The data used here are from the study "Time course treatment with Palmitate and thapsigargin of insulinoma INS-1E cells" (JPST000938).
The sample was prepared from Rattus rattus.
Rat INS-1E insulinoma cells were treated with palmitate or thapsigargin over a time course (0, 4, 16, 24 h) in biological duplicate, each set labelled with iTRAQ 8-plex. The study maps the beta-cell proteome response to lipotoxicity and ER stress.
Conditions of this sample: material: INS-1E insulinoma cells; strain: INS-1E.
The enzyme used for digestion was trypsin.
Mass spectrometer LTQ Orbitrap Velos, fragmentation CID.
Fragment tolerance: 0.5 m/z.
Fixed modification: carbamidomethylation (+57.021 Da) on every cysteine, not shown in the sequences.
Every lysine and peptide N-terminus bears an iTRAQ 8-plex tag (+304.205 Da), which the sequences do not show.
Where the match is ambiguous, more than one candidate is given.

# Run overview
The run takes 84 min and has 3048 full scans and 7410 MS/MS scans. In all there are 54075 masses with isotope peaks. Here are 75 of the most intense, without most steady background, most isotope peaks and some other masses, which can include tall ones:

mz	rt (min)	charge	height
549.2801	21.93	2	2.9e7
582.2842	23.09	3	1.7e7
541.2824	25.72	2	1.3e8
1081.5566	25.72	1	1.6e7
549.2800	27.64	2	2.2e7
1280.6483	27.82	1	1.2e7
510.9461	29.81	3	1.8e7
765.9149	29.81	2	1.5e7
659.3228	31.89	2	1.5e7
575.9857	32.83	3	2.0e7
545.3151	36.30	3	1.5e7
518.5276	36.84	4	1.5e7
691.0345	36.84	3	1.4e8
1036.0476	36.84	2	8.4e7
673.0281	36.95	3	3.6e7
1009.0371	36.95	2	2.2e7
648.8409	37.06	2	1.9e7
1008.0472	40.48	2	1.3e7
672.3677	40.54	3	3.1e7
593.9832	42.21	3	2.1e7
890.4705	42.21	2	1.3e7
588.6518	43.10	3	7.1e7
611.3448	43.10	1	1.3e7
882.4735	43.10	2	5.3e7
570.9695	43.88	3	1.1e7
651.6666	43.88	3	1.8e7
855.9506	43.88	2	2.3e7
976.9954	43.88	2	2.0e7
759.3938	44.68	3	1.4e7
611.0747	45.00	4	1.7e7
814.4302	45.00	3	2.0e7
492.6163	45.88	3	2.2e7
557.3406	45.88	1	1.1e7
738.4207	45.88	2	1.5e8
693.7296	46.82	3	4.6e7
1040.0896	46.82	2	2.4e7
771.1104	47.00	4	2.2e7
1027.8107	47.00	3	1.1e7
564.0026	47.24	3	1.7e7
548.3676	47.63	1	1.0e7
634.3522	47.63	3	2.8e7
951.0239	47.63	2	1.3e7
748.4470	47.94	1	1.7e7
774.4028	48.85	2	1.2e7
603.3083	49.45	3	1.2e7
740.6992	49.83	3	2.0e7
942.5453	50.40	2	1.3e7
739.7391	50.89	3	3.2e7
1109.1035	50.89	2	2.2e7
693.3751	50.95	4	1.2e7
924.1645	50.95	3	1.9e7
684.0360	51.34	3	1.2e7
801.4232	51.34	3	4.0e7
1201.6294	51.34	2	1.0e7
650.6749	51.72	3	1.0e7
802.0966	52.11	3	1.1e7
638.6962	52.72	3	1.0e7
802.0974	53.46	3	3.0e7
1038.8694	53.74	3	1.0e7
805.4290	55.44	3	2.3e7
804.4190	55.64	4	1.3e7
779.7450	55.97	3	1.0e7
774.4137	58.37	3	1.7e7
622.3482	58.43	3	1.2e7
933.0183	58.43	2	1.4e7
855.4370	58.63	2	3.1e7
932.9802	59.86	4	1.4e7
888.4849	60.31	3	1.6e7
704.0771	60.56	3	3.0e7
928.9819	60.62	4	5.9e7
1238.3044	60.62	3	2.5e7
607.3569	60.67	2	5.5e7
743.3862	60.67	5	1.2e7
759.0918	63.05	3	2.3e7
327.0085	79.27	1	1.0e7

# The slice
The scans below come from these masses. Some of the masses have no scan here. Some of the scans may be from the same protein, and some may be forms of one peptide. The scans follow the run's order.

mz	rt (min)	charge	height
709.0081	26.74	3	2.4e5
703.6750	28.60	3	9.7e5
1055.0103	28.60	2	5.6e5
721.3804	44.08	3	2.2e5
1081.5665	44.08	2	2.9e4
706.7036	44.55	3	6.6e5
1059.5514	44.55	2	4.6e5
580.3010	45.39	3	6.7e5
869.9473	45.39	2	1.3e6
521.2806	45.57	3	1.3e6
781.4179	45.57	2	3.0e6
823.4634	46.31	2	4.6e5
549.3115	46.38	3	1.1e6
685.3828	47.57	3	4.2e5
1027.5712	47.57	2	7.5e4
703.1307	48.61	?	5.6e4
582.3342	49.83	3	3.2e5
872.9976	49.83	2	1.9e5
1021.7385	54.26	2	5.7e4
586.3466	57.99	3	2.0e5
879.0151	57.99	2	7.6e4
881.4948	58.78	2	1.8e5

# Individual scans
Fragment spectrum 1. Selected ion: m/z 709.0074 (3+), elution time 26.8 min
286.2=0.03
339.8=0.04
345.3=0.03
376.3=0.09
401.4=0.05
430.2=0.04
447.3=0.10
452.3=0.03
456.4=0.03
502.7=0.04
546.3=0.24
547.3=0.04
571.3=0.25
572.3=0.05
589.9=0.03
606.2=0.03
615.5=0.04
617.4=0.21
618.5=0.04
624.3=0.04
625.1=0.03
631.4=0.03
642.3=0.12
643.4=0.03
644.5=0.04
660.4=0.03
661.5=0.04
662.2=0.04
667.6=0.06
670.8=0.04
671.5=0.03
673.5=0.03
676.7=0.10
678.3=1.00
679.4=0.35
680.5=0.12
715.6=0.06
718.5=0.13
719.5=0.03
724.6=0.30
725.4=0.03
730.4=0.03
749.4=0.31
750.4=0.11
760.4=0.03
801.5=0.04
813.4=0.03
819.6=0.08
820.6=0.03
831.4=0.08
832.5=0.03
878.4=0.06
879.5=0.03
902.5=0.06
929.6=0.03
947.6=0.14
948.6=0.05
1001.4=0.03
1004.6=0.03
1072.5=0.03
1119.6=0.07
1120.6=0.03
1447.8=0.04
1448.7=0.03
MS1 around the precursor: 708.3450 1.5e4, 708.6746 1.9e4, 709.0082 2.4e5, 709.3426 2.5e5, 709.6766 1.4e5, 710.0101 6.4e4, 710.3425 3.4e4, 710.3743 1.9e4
Hits:
1) AAVATTQGDQEAP[Oxidation]ETCR	65%
Assignments: 339.8 y5^2; 376.3 b1; 447.3 b2; 546.3 b3; 589.9 y10^2; 617.4 b4; 618.5 b4 13C; 624.3 b10^2; 660.4 y5-H2O; 678.3 y5; 679.4 y5 13C; 718.5 b5; 719.5 b5 13C; 724.6 b12^2; 749.4 y6; 750.4 y6 13C; 801.5 b6-H2O; 819.6 b6; 820.6 b6 13C; 878.4 y7; 879.5 y7 13C; 929.6 b7-H2O; 947.6 b7; 948.6 b7 13C; 1004.6 b8; 1119.6 b9; 1120.6 b9 13C; 1447.8 b12; 1448.7 b12 13C

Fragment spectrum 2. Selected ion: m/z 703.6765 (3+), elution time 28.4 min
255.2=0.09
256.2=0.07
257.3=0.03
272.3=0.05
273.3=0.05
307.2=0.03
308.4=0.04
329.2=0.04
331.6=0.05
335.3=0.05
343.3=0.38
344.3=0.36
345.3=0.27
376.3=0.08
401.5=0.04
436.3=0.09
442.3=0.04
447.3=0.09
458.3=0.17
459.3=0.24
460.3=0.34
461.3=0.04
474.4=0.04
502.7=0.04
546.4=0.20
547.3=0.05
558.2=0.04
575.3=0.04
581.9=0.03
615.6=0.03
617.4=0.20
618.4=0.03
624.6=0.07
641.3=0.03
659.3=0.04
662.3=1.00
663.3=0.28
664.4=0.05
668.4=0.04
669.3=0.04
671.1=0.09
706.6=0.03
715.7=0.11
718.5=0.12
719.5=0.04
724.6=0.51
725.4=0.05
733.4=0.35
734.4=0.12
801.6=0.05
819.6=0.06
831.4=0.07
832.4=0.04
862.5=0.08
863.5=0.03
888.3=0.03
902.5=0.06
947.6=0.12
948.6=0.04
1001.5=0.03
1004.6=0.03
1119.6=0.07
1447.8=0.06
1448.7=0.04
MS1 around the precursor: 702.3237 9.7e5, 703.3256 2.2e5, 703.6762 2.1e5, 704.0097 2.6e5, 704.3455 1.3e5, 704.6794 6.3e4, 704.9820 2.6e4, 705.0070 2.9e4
Hits:
1) AAVATTQGDQEAPETCR	99%
Assignments: 335.3 y2; 376.3 b1; 436.3 y3; 447.3 b2; 546.4 b3; 581.9 y10^2; 617.4 b4; 618.4 b4 13C; 624.6 b10^2; 662.3 y5; 663.3 y5 13C; 715.7 b12-H2O^2; 718.5 b5; 719.5 b5 13C; 724.6 b12^2; 733.4 y6; 734.4 y6 13C; 801.6 b6-H2O; 819.6 b6; 862.5 y7; 863.5 y7 13C; 947.6 b7; 948.6 b7 13C; 1004.6 b8; 1119.6 b9; 1447.8 b12; 1448.7 b12 13C

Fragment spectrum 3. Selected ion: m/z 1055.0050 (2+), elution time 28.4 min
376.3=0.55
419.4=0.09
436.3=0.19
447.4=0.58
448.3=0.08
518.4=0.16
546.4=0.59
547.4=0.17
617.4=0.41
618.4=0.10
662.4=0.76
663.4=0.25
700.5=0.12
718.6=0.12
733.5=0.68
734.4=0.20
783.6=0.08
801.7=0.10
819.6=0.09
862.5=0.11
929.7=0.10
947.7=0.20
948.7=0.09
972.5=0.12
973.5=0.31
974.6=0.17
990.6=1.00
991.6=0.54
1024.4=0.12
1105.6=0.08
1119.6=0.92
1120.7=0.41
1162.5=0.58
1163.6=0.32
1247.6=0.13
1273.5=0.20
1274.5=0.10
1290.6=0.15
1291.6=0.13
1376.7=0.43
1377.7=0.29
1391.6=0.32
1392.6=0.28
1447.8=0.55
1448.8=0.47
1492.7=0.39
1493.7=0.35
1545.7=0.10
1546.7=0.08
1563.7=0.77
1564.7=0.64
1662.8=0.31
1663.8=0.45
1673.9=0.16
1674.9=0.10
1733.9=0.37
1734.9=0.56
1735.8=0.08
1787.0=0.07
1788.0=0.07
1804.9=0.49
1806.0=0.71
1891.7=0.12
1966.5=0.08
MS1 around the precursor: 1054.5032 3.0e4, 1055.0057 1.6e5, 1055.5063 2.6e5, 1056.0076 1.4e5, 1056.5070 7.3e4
The same neutral mass as scan 2, in a different charge state and at about the same time. Recurring here: scan 2's b6, b7, b9, b12, y3, y5, y6 and y7.
Hits:
1) AAVATTQGDQEAPETCR	90%
Assignments: 376.3 b1; 419.4 a2; 436.3 y3; 447.4 b2; 448.3 b2 13C; 518.4 a3; 546.4 b3; 547.4 b3 13C; 617.4 b4; 618.4 b4 13C; 662.4 y5; 663.4 y5 13C; 700.5 b5-H2O; 718.6 b5; 733.5 y6; 734.4 y6 13C; 819.6 b6; 862.5 y7; 929.7 b7-H2O; 947.7 b7; 948.7 b7 13C; 972.5 y8-H2O; 990.6 y8; 991.6 y8 13C; 1105.6 y9; 1119.6 b9; 1120.7 b9 13C; 1162.5 y10; 1163.6 y10 13C; 1247.6 b10; 1273.5 y11-NH3; 1274.5 y11-NH3 13C; 1290.6 y11; 1291.6 y11 13C; 1376.7 b11; 1377.7 b11 13C; 1391.6 y12; 1392.6 y12 13C; 1447.8 b12; 1448.8 b12 13C; 1492.7 y13; 1493.7 y13 13C; 1545.7 y14-H2O; 1546.7 y14-H2O 13C; 1563.7 y14; 1564.7 y14 13C; 1662.8 y15; 1673.9 b14; 1674.9 b14 13C; 1733.9 y16

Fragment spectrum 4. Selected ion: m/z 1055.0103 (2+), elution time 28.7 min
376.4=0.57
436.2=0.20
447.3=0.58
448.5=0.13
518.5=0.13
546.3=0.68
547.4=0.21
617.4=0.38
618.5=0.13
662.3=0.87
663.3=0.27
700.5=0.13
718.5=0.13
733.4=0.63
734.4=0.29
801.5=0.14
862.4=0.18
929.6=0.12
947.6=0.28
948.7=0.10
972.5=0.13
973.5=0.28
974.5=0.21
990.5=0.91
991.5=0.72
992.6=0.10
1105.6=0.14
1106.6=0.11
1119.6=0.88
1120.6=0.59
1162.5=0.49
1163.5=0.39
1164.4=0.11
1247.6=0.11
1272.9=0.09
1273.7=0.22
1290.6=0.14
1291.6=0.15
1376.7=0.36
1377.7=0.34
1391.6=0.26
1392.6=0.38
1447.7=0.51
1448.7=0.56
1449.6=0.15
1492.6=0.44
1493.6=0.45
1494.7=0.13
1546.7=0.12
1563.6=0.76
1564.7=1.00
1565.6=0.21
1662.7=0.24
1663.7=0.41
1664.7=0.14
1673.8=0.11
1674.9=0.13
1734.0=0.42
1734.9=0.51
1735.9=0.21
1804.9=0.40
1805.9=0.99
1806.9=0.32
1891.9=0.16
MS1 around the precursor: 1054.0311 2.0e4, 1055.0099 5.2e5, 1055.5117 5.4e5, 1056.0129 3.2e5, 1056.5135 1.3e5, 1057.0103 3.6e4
The same neutral mass as scan 2, at another charge and at about the same time. Recurring here: scan 2's b5, b7, b9, b12, y3, y5, y6 and y7.
Hits:
1) AAVATTQGDQEAPETCR	99%
Assignments: 376.4 b1; 436.2 y3; 447.3 b2; 448.5 b2 13C; 518.5 a3; 546.3 b3; 547.4 b3 13C; 617.4 b4; 618.5 b4 13C; 662.3 y5; 663.3 y5 13C; 700.5 b5-H2O; 718.5 b5; 733.4 y6; 734.4 y6 13C; 801.5 b6-H2O; 862.4 y7; 929.6 b7-H2O; 947.6 b7; 948.7 b7 13C; 972.5 y8-H2O; 973.5 y8-NH3; 974.5 y8-NH3 13C; 990.5 y8; 991.5 y8 13C; 1105.6 y9; 1106.6 y9 13C; 1119.6 b9; 1120.6 b9 13C; 1162.5 y10; 1163.5 y10 13C; 1247.6 b10; 1290.6 y11; 1291.6 y11 13C; 1376.7 b11; 1377.7 b11 13C; 1391.6 y12; 1447.7 b12; 1448.7 b12 13C; 1492.6 y13; 1493.6 y13 13C; 1546.7 y14-NH3; 1563.6 y14; 1662.7 y15; 1673.8 b14; 1674.9 b14 13C; 1734.0 y16; 1734.9 y16 13C

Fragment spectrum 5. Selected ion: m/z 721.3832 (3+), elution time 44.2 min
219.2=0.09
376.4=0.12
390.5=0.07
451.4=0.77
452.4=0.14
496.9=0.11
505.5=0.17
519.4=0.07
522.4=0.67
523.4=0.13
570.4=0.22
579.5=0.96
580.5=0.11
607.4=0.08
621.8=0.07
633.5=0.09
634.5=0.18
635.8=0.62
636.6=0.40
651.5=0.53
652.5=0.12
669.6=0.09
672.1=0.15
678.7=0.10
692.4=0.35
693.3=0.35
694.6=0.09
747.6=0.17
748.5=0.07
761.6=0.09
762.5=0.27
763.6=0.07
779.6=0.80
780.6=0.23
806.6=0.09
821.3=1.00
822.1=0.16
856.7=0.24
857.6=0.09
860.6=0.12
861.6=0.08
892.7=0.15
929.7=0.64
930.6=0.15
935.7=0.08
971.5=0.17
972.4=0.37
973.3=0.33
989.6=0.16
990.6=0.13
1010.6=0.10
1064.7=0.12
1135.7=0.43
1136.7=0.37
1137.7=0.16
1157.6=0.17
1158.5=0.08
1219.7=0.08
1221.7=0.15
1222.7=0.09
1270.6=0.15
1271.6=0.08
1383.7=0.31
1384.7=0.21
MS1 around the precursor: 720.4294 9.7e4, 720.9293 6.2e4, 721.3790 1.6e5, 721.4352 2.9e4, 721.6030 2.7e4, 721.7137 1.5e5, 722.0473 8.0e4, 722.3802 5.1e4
Hits:
1) DVM[Oxidation]EGSAM[Oxidation]LIQEAK	99%
Assignments: 390.5 y4^2; 451.4 y1; 452.4 y1 13C; 496.9 b7-H2O^2; 519.4 b2; 522.4 y2; 523.4 y2 13C; 570.4 b8-H2O^2; 579.5 b8^2; 633.5 y3-H2O; 634.5 y3-NH3; 635.8 b9^2; 651.5 y3; 652.5 y3 13C; 692.4 b10^2; 747.6 b11-H2O^2; 761.6 y4-H2O; 762.5 y4-NH3; 763.6 y4-NH3 13C; 779.6 y4; 780.6 y4 13C; 821.3 b12^2; 856.7 b13^2; 892.7 y5; 1010.6 b7; 1157.6 b8; 1158.5 b8 13C; 1270.6 b9; 1271.6 b9 13C; 1383.7 b10; 1384.7 b10 13C

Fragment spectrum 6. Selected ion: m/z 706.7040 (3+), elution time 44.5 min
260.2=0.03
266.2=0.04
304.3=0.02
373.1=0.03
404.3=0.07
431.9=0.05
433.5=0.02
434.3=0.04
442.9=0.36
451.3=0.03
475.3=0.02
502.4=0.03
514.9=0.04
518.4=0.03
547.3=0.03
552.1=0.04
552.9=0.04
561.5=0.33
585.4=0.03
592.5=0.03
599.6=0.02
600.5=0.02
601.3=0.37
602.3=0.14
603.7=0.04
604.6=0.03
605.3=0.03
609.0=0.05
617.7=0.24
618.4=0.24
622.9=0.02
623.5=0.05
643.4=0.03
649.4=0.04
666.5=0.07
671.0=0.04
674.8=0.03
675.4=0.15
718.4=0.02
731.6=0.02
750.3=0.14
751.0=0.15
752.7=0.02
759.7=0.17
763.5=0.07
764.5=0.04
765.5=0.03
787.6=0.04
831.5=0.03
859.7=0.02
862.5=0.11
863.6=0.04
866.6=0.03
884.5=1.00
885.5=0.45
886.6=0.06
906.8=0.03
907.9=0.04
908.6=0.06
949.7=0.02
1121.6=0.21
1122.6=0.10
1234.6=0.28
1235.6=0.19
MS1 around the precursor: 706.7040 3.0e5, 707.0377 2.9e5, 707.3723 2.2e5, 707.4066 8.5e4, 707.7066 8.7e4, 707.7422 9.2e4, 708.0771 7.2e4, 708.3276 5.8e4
Hits:
1) VNSSAVSDGLPSVPAEER	99%
Assignments: 304.3 y2; 404.3 b1; 442.9 y8^2; 518.4 b2; 561.5 b9^2; 585.4 y11^2; 601.3 y5; 602.3 y5 13C; 605.3 b3; 617.7 b10^2; 666.5 b11^2; 675.4 b4-NH3; 750.3 b13-H2O^2; 759.7 b13^2; 763.5 b5; 764.5 b5 13C; 787.6 y7; 862.5 b6; 863.6 b6 13C; 884.5 y8; 885.5 y8 13C; 949.7 b7; 1121.6 b9; 1122.6 b9 13C; 1234.6 b10; 1235.6 b10 13C

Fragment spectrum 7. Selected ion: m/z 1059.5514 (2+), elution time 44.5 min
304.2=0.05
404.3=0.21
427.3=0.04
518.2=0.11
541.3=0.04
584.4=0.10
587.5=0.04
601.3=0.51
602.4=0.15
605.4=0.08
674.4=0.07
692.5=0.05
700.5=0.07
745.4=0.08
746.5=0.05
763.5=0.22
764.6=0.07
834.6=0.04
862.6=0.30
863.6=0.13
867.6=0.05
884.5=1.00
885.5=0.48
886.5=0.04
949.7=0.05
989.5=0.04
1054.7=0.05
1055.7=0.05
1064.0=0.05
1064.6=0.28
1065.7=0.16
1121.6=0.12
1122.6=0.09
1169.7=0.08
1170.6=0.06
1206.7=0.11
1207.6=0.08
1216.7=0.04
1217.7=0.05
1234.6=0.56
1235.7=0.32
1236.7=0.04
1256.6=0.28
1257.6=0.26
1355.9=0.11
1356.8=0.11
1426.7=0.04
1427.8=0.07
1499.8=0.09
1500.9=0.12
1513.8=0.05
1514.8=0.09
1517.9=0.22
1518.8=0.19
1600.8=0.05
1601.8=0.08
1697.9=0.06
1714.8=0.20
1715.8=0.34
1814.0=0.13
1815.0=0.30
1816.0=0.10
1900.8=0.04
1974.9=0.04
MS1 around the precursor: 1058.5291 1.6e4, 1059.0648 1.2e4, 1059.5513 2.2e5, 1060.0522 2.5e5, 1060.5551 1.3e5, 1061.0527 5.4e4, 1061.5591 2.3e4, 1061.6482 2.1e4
Same neutral mass as scan 6, in a different charge state and at about the same time. Recurring here: scan 6's b5, b6, b7, b9, b10, y2, y5 and y8.
Hits:
1) VNSSAVSDGLPSVPAEER	99%
Assignments: 304.2 y2; 404.3 b1; 518.2 b2; 584.4 y5-NH3; 587.5 b3-H2O; 601.3 y5; 602.4 y5 13C; 605.4 b3; 674.4 b4-H2O; 692.5 b4; 700.5 y6; 745.4 b5-H2O; 763.5 b5; 764.6 b5 13C; 834.6 a6; 862.6 b6; 863.6 b6 13C; 867.6 y8-NH3; 884.5 y8; 885.5 y8 13C; 949.7 b7; 1054.7 y10; 1064.6 b8; 1065.7 b8 13C; 1121.6 b9; 1122.6 b9 13C; 1169.7 y11; 1170.6 y11 13C; 1206.7 a10; 1216.7 b10-H2O; 1217.7 b10-NH3; 1234.6 b10; 1235.7 b10 13C; 1256.6 y12; 1257.6 y12 13C; 1355.9 y13; 1356.8 y13 13C; 1426.7 y14; 1499.8 b13-H2O; 1500.9 b13-NH3; 1513.8 y15; 1517.9 b13; 1518.8 b13 13C; 1600.8 y16; 1697.9 y17-NH3; 1714.8 y17; 1815.0 b16; 1816.0 b16 13C

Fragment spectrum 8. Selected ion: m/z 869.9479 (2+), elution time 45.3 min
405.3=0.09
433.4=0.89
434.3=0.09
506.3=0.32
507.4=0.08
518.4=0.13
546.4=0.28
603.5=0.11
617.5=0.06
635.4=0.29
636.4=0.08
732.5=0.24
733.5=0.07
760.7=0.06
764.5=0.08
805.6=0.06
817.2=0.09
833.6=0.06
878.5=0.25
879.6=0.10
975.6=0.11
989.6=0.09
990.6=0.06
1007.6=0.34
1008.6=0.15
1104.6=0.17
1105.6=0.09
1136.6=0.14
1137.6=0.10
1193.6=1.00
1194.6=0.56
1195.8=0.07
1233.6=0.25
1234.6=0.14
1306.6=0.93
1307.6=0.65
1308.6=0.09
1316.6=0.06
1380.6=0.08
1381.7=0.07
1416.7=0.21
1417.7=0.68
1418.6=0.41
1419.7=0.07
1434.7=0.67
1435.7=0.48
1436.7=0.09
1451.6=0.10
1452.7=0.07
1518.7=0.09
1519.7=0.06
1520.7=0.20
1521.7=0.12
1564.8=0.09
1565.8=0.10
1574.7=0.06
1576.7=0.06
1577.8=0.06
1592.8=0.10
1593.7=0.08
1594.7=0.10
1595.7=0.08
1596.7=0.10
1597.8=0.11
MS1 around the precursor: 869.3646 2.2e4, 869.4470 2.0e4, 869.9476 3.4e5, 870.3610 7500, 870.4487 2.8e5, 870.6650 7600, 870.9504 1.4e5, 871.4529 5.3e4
Hits:
1) QLGEENEEFALR	99%
Assignments: 405.3 a1; 433.4 b1; 434.3 b1 13C; 506.3 y4; 507.4 y4 13C; 518.4 a2; 546.4 b2; 603.5 b3; 617.5 y5-H2O; 635.4 y5; 636.4 y5 13C; 732.5 b4; 733.5 b4 13C; 764.5 y6; 833.6 a5; 878.5 y7; 879.6 y7 13C; 975.6 b6; 989.6 y8-H2O; 1007.6 y8; 1008.6 y8 13C; 1104.6 b7; 1105.6 b7 13C; 1136.6 y9; 1137.6 y9 13C; 1193.6 y10; 1194.6 y10 13C; 1233.6 b8; 1234.6 b8 13C; 1306.6 y11; 1307.6 y11 13C; 1434.7 b10-NH3; 1435.7 b10-NH3 13C; 1564.8 b11; 1565.8 b11 13C

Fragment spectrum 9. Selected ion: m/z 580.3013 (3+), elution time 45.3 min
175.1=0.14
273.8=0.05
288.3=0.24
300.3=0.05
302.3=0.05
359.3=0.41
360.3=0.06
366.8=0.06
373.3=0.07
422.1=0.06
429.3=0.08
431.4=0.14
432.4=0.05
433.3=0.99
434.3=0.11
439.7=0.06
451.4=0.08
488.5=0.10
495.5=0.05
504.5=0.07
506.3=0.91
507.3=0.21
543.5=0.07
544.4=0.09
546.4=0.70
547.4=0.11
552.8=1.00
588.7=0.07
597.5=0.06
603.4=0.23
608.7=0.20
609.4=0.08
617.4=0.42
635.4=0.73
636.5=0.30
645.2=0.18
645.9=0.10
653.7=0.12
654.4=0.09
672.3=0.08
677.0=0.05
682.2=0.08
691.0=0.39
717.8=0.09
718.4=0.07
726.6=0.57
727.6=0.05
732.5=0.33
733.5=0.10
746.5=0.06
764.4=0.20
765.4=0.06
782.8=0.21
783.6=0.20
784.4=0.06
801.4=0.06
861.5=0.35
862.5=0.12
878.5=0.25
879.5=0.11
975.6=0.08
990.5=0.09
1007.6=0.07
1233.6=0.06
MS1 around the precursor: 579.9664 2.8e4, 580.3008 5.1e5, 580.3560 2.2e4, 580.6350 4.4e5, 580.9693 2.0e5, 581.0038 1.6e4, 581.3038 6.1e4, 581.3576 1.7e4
The same neutral mass as scan 8, in a different charge state and at about the same time. Recurring here: scan 8's b4, b6, b8, y4, y5, y6, y7 and y8.
Hits:
1) QLGEENEEFALR	99%
Assignments: 175.1 y1; 288.3 y2; 359.3 y3; 360.3 y3 13C; 433.3 b1; 434.3 b1 13C; 439.7 y7^2; 488.5 b6^2; 504.5 y8^2; 506.3 y4; 507.3 y4 13C; 546.4 b2; 547.4 b2 13C; 552.8 b7^2; 597.5 y10^2; 603.4 b3; 617.4 b8^2; 635.4 y5; 636.5 y5 13C; 653.7 y11^2; 691.0 b9^2; 726.6 b10^2; 732.5 b4; 733.5 b4 13C; 746.5 y6-H2O; 764.4 y6; 765.4 y6 13C; 782.8 b11^2; 861.5 b5; 862.5 b5 13C; 878.5 y7; 879.5 y7 13C; 975.6 b6; 990.5 y8-NH3; 1007.6 y8; 1233.6 b8

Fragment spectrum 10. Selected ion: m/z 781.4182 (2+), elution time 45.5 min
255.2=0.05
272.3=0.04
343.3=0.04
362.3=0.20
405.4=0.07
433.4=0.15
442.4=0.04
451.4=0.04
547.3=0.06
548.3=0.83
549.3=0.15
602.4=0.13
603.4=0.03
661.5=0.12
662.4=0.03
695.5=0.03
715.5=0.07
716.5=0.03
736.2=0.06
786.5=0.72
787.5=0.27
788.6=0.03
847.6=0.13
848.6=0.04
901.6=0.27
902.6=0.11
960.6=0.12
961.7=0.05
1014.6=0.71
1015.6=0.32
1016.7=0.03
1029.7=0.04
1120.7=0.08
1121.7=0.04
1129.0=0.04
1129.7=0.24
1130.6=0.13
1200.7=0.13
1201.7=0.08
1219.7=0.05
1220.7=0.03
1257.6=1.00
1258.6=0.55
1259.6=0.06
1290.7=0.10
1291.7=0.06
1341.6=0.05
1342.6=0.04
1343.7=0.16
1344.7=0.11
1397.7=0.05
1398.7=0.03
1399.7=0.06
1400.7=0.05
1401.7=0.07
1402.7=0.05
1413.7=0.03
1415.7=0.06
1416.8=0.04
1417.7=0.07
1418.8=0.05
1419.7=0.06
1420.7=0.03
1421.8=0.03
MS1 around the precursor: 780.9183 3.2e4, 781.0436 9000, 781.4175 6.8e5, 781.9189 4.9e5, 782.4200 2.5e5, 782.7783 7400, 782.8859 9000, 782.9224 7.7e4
Hits:
1) GADIDALCVAPR	99%
Assignments: 255.2 y2-NH3; 272.3 y2; 343.3 y3; 362.3 b1; 405.4 a2; 433.4 b2; 442.4 y4; 451.4 y8^2; 548.3 b3; 549.3 b3 13C; 602.4 y5; 603.4 y5 13C; 661.5 b4; 662.4 b4 13C; 715.5 y6; 716.5 y6 13C; 786.5 y7; 787.5 y7 13C; 847.6 b6; 848.6 b6 13C; 901.6 y8; 902.6 y8 13C; 960.6 b7; 961.7 b7 13C; 1014.6 y9; 1015.6 y9 13C; 1120.7 b8; 1121.7 b8 13C; 1129.7 y10; 1130.6 y10 13C; 1200.7 y11; 1219.7 b9; 1220.7 b9 13C; 1290.7 b10; 1291.7 b10 13C

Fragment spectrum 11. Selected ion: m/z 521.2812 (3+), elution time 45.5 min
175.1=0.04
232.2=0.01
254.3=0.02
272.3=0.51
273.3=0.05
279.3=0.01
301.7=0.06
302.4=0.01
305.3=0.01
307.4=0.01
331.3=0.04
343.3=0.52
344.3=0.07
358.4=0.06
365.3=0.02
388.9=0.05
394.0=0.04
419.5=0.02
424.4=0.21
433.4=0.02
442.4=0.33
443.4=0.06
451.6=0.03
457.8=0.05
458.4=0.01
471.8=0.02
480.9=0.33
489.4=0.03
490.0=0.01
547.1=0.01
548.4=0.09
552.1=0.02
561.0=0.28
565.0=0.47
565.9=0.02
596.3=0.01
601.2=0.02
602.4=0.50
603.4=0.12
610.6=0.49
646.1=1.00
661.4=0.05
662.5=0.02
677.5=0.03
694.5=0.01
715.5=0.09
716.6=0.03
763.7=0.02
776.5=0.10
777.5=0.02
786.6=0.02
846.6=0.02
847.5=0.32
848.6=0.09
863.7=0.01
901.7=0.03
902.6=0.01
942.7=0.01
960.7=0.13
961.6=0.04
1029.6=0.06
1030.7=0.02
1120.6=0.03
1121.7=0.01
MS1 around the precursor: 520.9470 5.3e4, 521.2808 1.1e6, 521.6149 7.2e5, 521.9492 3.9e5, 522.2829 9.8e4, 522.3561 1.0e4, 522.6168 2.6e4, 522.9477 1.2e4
The same neutral mass as scan 10, at another charge and at about the same time. Recurring here: scan 10's y2, y3, y4, y5, y6, y7, y8 and y8^2.
Hits:
1) GADIDALCVAPR	99%
Assignments: 175.1 y1; 272.3 y2; 301.7 y5^2; 331.3 b4^2; 343.3 y3; 358.4 y6^2; 394.0 y7^2; 424.4 b6^2 or y4-H2O; 442.4 y4; 443.4 y4 13C; 451.6 y8^2; 471.8 b7-H2O^2; 480.9 b7^2; 548.4 b3; 552.1 b8-H2O^2; 561.0 b8^2; 602.4 y5; 603.4 y5 13C; 610.6 b9^2; 646.1 b10^2; 661.4 b4; 662.5 b4 13C; 715.5 y6; 716.6 y6 13C; 776.5 b5; 777.5 b5 13C; 786.6 y7; 847.5 b6; 848.6 b6 13C; 901.7 y8; 902.6 y8 13C; 960.7 b7; 961.6 b7 13C; 1120.6 b8; 1121.7 b8 13C

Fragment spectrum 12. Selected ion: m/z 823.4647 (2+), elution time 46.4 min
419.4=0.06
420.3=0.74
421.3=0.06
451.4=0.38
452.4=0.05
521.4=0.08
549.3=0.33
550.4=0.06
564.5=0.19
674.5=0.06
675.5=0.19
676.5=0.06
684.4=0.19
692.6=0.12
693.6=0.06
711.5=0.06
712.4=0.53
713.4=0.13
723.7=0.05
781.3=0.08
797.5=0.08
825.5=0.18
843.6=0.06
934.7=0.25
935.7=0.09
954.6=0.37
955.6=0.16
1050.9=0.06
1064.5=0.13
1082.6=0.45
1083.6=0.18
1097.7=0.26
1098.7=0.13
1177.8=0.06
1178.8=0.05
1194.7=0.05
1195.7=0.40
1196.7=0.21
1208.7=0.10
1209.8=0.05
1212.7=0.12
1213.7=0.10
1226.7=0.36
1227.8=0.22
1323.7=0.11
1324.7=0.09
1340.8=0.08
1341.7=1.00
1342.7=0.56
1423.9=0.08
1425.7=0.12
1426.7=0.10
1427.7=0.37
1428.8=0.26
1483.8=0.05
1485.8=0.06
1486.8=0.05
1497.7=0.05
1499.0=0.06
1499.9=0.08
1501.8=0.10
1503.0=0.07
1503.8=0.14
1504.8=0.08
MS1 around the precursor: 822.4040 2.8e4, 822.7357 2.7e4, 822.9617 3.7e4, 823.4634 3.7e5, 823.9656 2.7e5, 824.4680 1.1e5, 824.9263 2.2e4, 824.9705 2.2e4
Hits:
1) DEYIEQLK	99%
Assignments: 420.3 b1; 421.3 b1 13C; 451.4 y1; 452.4 y1 13C; 521.4 a2; 549.3 b2; 550.4 b2 13C; 564.5 y2; 674.5 y3-H2O; 675.5 y3-NH3; 676.5 y3-NH3 13C; 684.4 a3; 692.6 y3; 693.6 y3 13C; 712.4 b3; 713.4 b3 13C; 797.5 a4; 825.5 b4; 934.7 y5; 935.7 y5 13C; 954.6 b5; 955.6 b5 13C; 1082.6 b6; 1083.6 b6 13C; 1097.7 y6; 1098.7 y6 13C; 1195.7 b7; 1196.7 b7 13C; 1208.7 y7-H2O; 1226.7 y7; 1227.8 y7 13C

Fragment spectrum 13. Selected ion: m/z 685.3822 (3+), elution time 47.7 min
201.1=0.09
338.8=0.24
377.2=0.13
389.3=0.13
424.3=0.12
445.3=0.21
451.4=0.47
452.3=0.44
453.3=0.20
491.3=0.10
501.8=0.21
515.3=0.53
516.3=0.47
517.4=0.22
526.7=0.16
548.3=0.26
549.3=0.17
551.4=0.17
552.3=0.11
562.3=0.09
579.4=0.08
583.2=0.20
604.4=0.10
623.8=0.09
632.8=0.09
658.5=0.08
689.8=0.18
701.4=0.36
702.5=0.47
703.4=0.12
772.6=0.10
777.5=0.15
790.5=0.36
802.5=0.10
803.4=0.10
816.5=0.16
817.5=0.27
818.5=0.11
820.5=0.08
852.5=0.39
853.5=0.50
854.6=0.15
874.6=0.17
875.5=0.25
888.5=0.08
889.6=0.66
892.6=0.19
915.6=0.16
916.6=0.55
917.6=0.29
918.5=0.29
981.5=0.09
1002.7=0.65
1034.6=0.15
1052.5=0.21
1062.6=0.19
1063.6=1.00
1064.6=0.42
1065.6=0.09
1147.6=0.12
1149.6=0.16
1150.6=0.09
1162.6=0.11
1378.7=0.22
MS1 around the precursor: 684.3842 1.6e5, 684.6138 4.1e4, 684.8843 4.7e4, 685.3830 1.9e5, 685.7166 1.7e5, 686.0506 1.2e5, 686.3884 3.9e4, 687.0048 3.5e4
Hits:
1) ADISVVICDTPQK	99%
Assignments: 338.8 y3^2; 389.3 y4^2; 445.3 b6^2; 451.4 y1; 491.3 b2; 501.8 b7^2; 526.7 y6^2; 579.4 y2; 583.2 y7^2; 604.4 b3; 632.8 y8^2; 658.5 y3-H2O; 689.8 b10^2; 772.6 b5-H2O; 777.5 y4; 790.5 b5; 802.5 b12^2; 874.6 y5-H2O; 875.5 y5-NH3; 889.6 b6; 892.6 y5; 1002.7 b7; 1052.5 y6; 1147.6 y7-H2O; 1162.6 b8; 1378.7 b10

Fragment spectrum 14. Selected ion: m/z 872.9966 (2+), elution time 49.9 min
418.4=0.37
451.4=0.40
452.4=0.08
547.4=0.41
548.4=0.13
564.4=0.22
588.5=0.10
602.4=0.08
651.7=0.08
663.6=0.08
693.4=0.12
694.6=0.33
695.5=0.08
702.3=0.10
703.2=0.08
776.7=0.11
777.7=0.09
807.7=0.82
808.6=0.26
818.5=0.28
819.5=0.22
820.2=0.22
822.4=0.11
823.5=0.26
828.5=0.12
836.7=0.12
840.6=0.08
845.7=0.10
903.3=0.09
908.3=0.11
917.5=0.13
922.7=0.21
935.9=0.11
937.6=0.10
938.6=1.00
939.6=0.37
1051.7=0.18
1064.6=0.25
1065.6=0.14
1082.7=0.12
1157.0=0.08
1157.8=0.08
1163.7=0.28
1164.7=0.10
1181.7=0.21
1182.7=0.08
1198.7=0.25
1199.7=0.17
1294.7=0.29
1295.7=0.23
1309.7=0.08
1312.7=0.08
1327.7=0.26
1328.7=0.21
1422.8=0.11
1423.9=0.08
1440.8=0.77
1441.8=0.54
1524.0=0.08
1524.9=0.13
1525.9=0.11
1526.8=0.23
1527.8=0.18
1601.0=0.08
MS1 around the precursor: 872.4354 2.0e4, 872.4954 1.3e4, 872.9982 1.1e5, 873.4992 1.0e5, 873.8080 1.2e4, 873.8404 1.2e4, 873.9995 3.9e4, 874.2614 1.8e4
Hits:
1) LEFEDGSVLK	99%
Assignments: 418.4 b1; 451.4 y1; 452.4 y1 13C; 547.4 b2; 548.4 b2 13C; 564.4 y2; 663.6 y3; 694.6 b3; 695.5 b3 13C; 807.7 y5; 808.6 y5 13C; 823.5 b4; 922.7 y6; 938.6 b5; 939.6 b5 13C; 1051.7 y7; 1064.6 b7-H2O; 1065.6 b7-H2O 13C; 1082.7 b7; 1163.7 b8-H2O; 1164.7 b8-H2O 13C; 1181.7 b8; 1182.7 b8 13C; 1198.7 y8; 1199.7 y8 13C; 1294.7 b9; 1295.7 b9 13C; 1327.7 y9; 1328.7 y9 13C

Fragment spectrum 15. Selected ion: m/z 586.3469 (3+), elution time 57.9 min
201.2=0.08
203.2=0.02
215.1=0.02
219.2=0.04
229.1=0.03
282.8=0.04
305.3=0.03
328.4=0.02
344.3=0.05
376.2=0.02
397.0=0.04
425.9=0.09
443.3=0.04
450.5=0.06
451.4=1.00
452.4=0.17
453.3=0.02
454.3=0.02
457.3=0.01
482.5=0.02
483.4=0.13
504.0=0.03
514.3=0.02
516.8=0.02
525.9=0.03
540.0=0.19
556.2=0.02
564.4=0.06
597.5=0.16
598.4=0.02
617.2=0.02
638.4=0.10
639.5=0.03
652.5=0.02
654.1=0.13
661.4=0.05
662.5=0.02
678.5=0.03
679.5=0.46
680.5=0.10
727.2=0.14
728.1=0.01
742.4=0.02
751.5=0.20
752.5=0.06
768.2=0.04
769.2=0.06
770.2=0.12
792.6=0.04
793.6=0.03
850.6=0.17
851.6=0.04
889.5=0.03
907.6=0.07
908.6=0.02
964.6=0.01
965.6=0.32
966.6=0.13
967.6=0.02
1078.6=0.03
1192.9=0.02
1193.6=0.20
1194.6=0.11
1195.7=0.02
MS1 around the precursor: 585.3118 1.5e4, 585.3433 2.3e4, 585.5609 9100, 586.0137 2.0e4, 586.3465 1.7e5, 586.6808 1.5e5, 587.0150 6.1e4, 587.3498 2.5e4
Hits:
1) FGEIVDIDIK	99%
Assignments: 282.8 y2^2; 397.0 y4^2; 425.9 b5^2; 451.4 y1; 483.4 b6^2; 504.0 y6^2; 540.0 b7^2; 564.4 y2; 597.5 b8^2; 638.4 b3; 639.5 b3 13C; 654.1 b9^2; 661.4 y3-H2O; 662.5 y3-H2O 13C; 679.5 y3; 680.5 y3 13C; 751.5 b4; 752.5 b4 13C; 792.6 y4; 850.6 b5; 851.6 b5 13C; 907.6 y5; 908.6 y5 13C; 965.6 b6; 966.6 b6 13C; 1078.6 b7; 1193.6 b8; 1194.6 b8 13C

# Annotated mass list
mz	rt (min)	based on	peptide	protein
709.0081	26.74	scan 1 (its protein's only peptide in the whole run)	AAVATTQGDQEAP[Oxidation]ETCR (uncertain)	Noc2l, if the peptide is right (rests on one peptide)
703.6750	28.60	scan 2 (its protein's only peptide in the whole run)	AAVATTQGDQEAPETCR	Noc2l (rests on one peptide)
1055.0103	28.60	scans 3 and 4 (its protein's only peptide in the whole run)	AAVATTQGDQEAPETCR	Noc2l (rests on one peptide)
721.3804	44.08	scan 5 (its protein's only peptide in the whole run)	DVM[Oxidation]EGSAM[Oxidation]LIQEAK	Tln2 (rests on one peptide)
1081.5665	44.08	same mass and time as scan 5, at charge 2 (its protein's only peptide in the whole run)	DVM[Oxidation]EGSAM[Oxidation]LIQEAK	Tln2 (rests on one peptide)
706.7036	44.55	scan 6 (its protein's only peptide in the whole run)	VNSSAVSDGLPSVPAEER	Crybg3 (rests on one peptide)
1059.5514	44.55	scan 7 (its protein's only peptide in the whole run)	VNSSAVSDGLPSVPAEER	Crybg3 (rests on one peptide)
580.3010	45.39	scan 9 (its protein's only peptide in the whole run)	QLGEENEEFALR	Aup1 (rests on one peptide)
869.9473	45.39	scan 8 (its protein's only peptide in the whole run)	QLGEENEEFALR	Aup1 (rests on one peptide)
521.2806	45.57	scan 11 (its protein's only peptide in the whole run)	GADIDALCVAPR	Papola (rests on one peptide)
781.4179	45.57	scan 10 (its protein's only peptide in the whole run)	GADIDALCVAPR	Papola (rests on one peptide)
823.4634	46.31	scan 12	DEYIEQLK	Ckap5
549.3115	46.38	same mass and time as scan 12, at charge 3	DEYIEQLK	Ckap5
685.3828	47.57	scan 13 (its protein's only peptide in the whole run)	ADISVVICDTPQK	Acsl5 (rests on one peptide)
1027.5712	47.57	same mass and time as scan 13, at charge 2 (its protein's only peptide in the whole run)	ADISVVICDTPQK	Acsl5 (rests on one peptide)
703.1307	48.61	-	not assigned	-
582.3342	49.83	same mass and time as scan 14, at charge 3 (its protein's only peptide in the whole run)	LEFEDGSVLK	Uchl1 (rests on one peptide)
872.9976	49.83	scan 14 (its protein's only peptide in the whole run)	LEFEDGSVLK	Uchl1 (rests on one peptide)
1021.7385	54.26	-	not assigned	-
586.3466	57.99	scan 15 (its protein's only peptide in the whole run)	FGEIVDIDIK	Spen (rests on one peptide)
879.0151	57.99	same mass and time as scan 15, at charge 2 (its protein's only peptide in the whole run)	FGEIVDIDIK	Spen (rests on one peptide)
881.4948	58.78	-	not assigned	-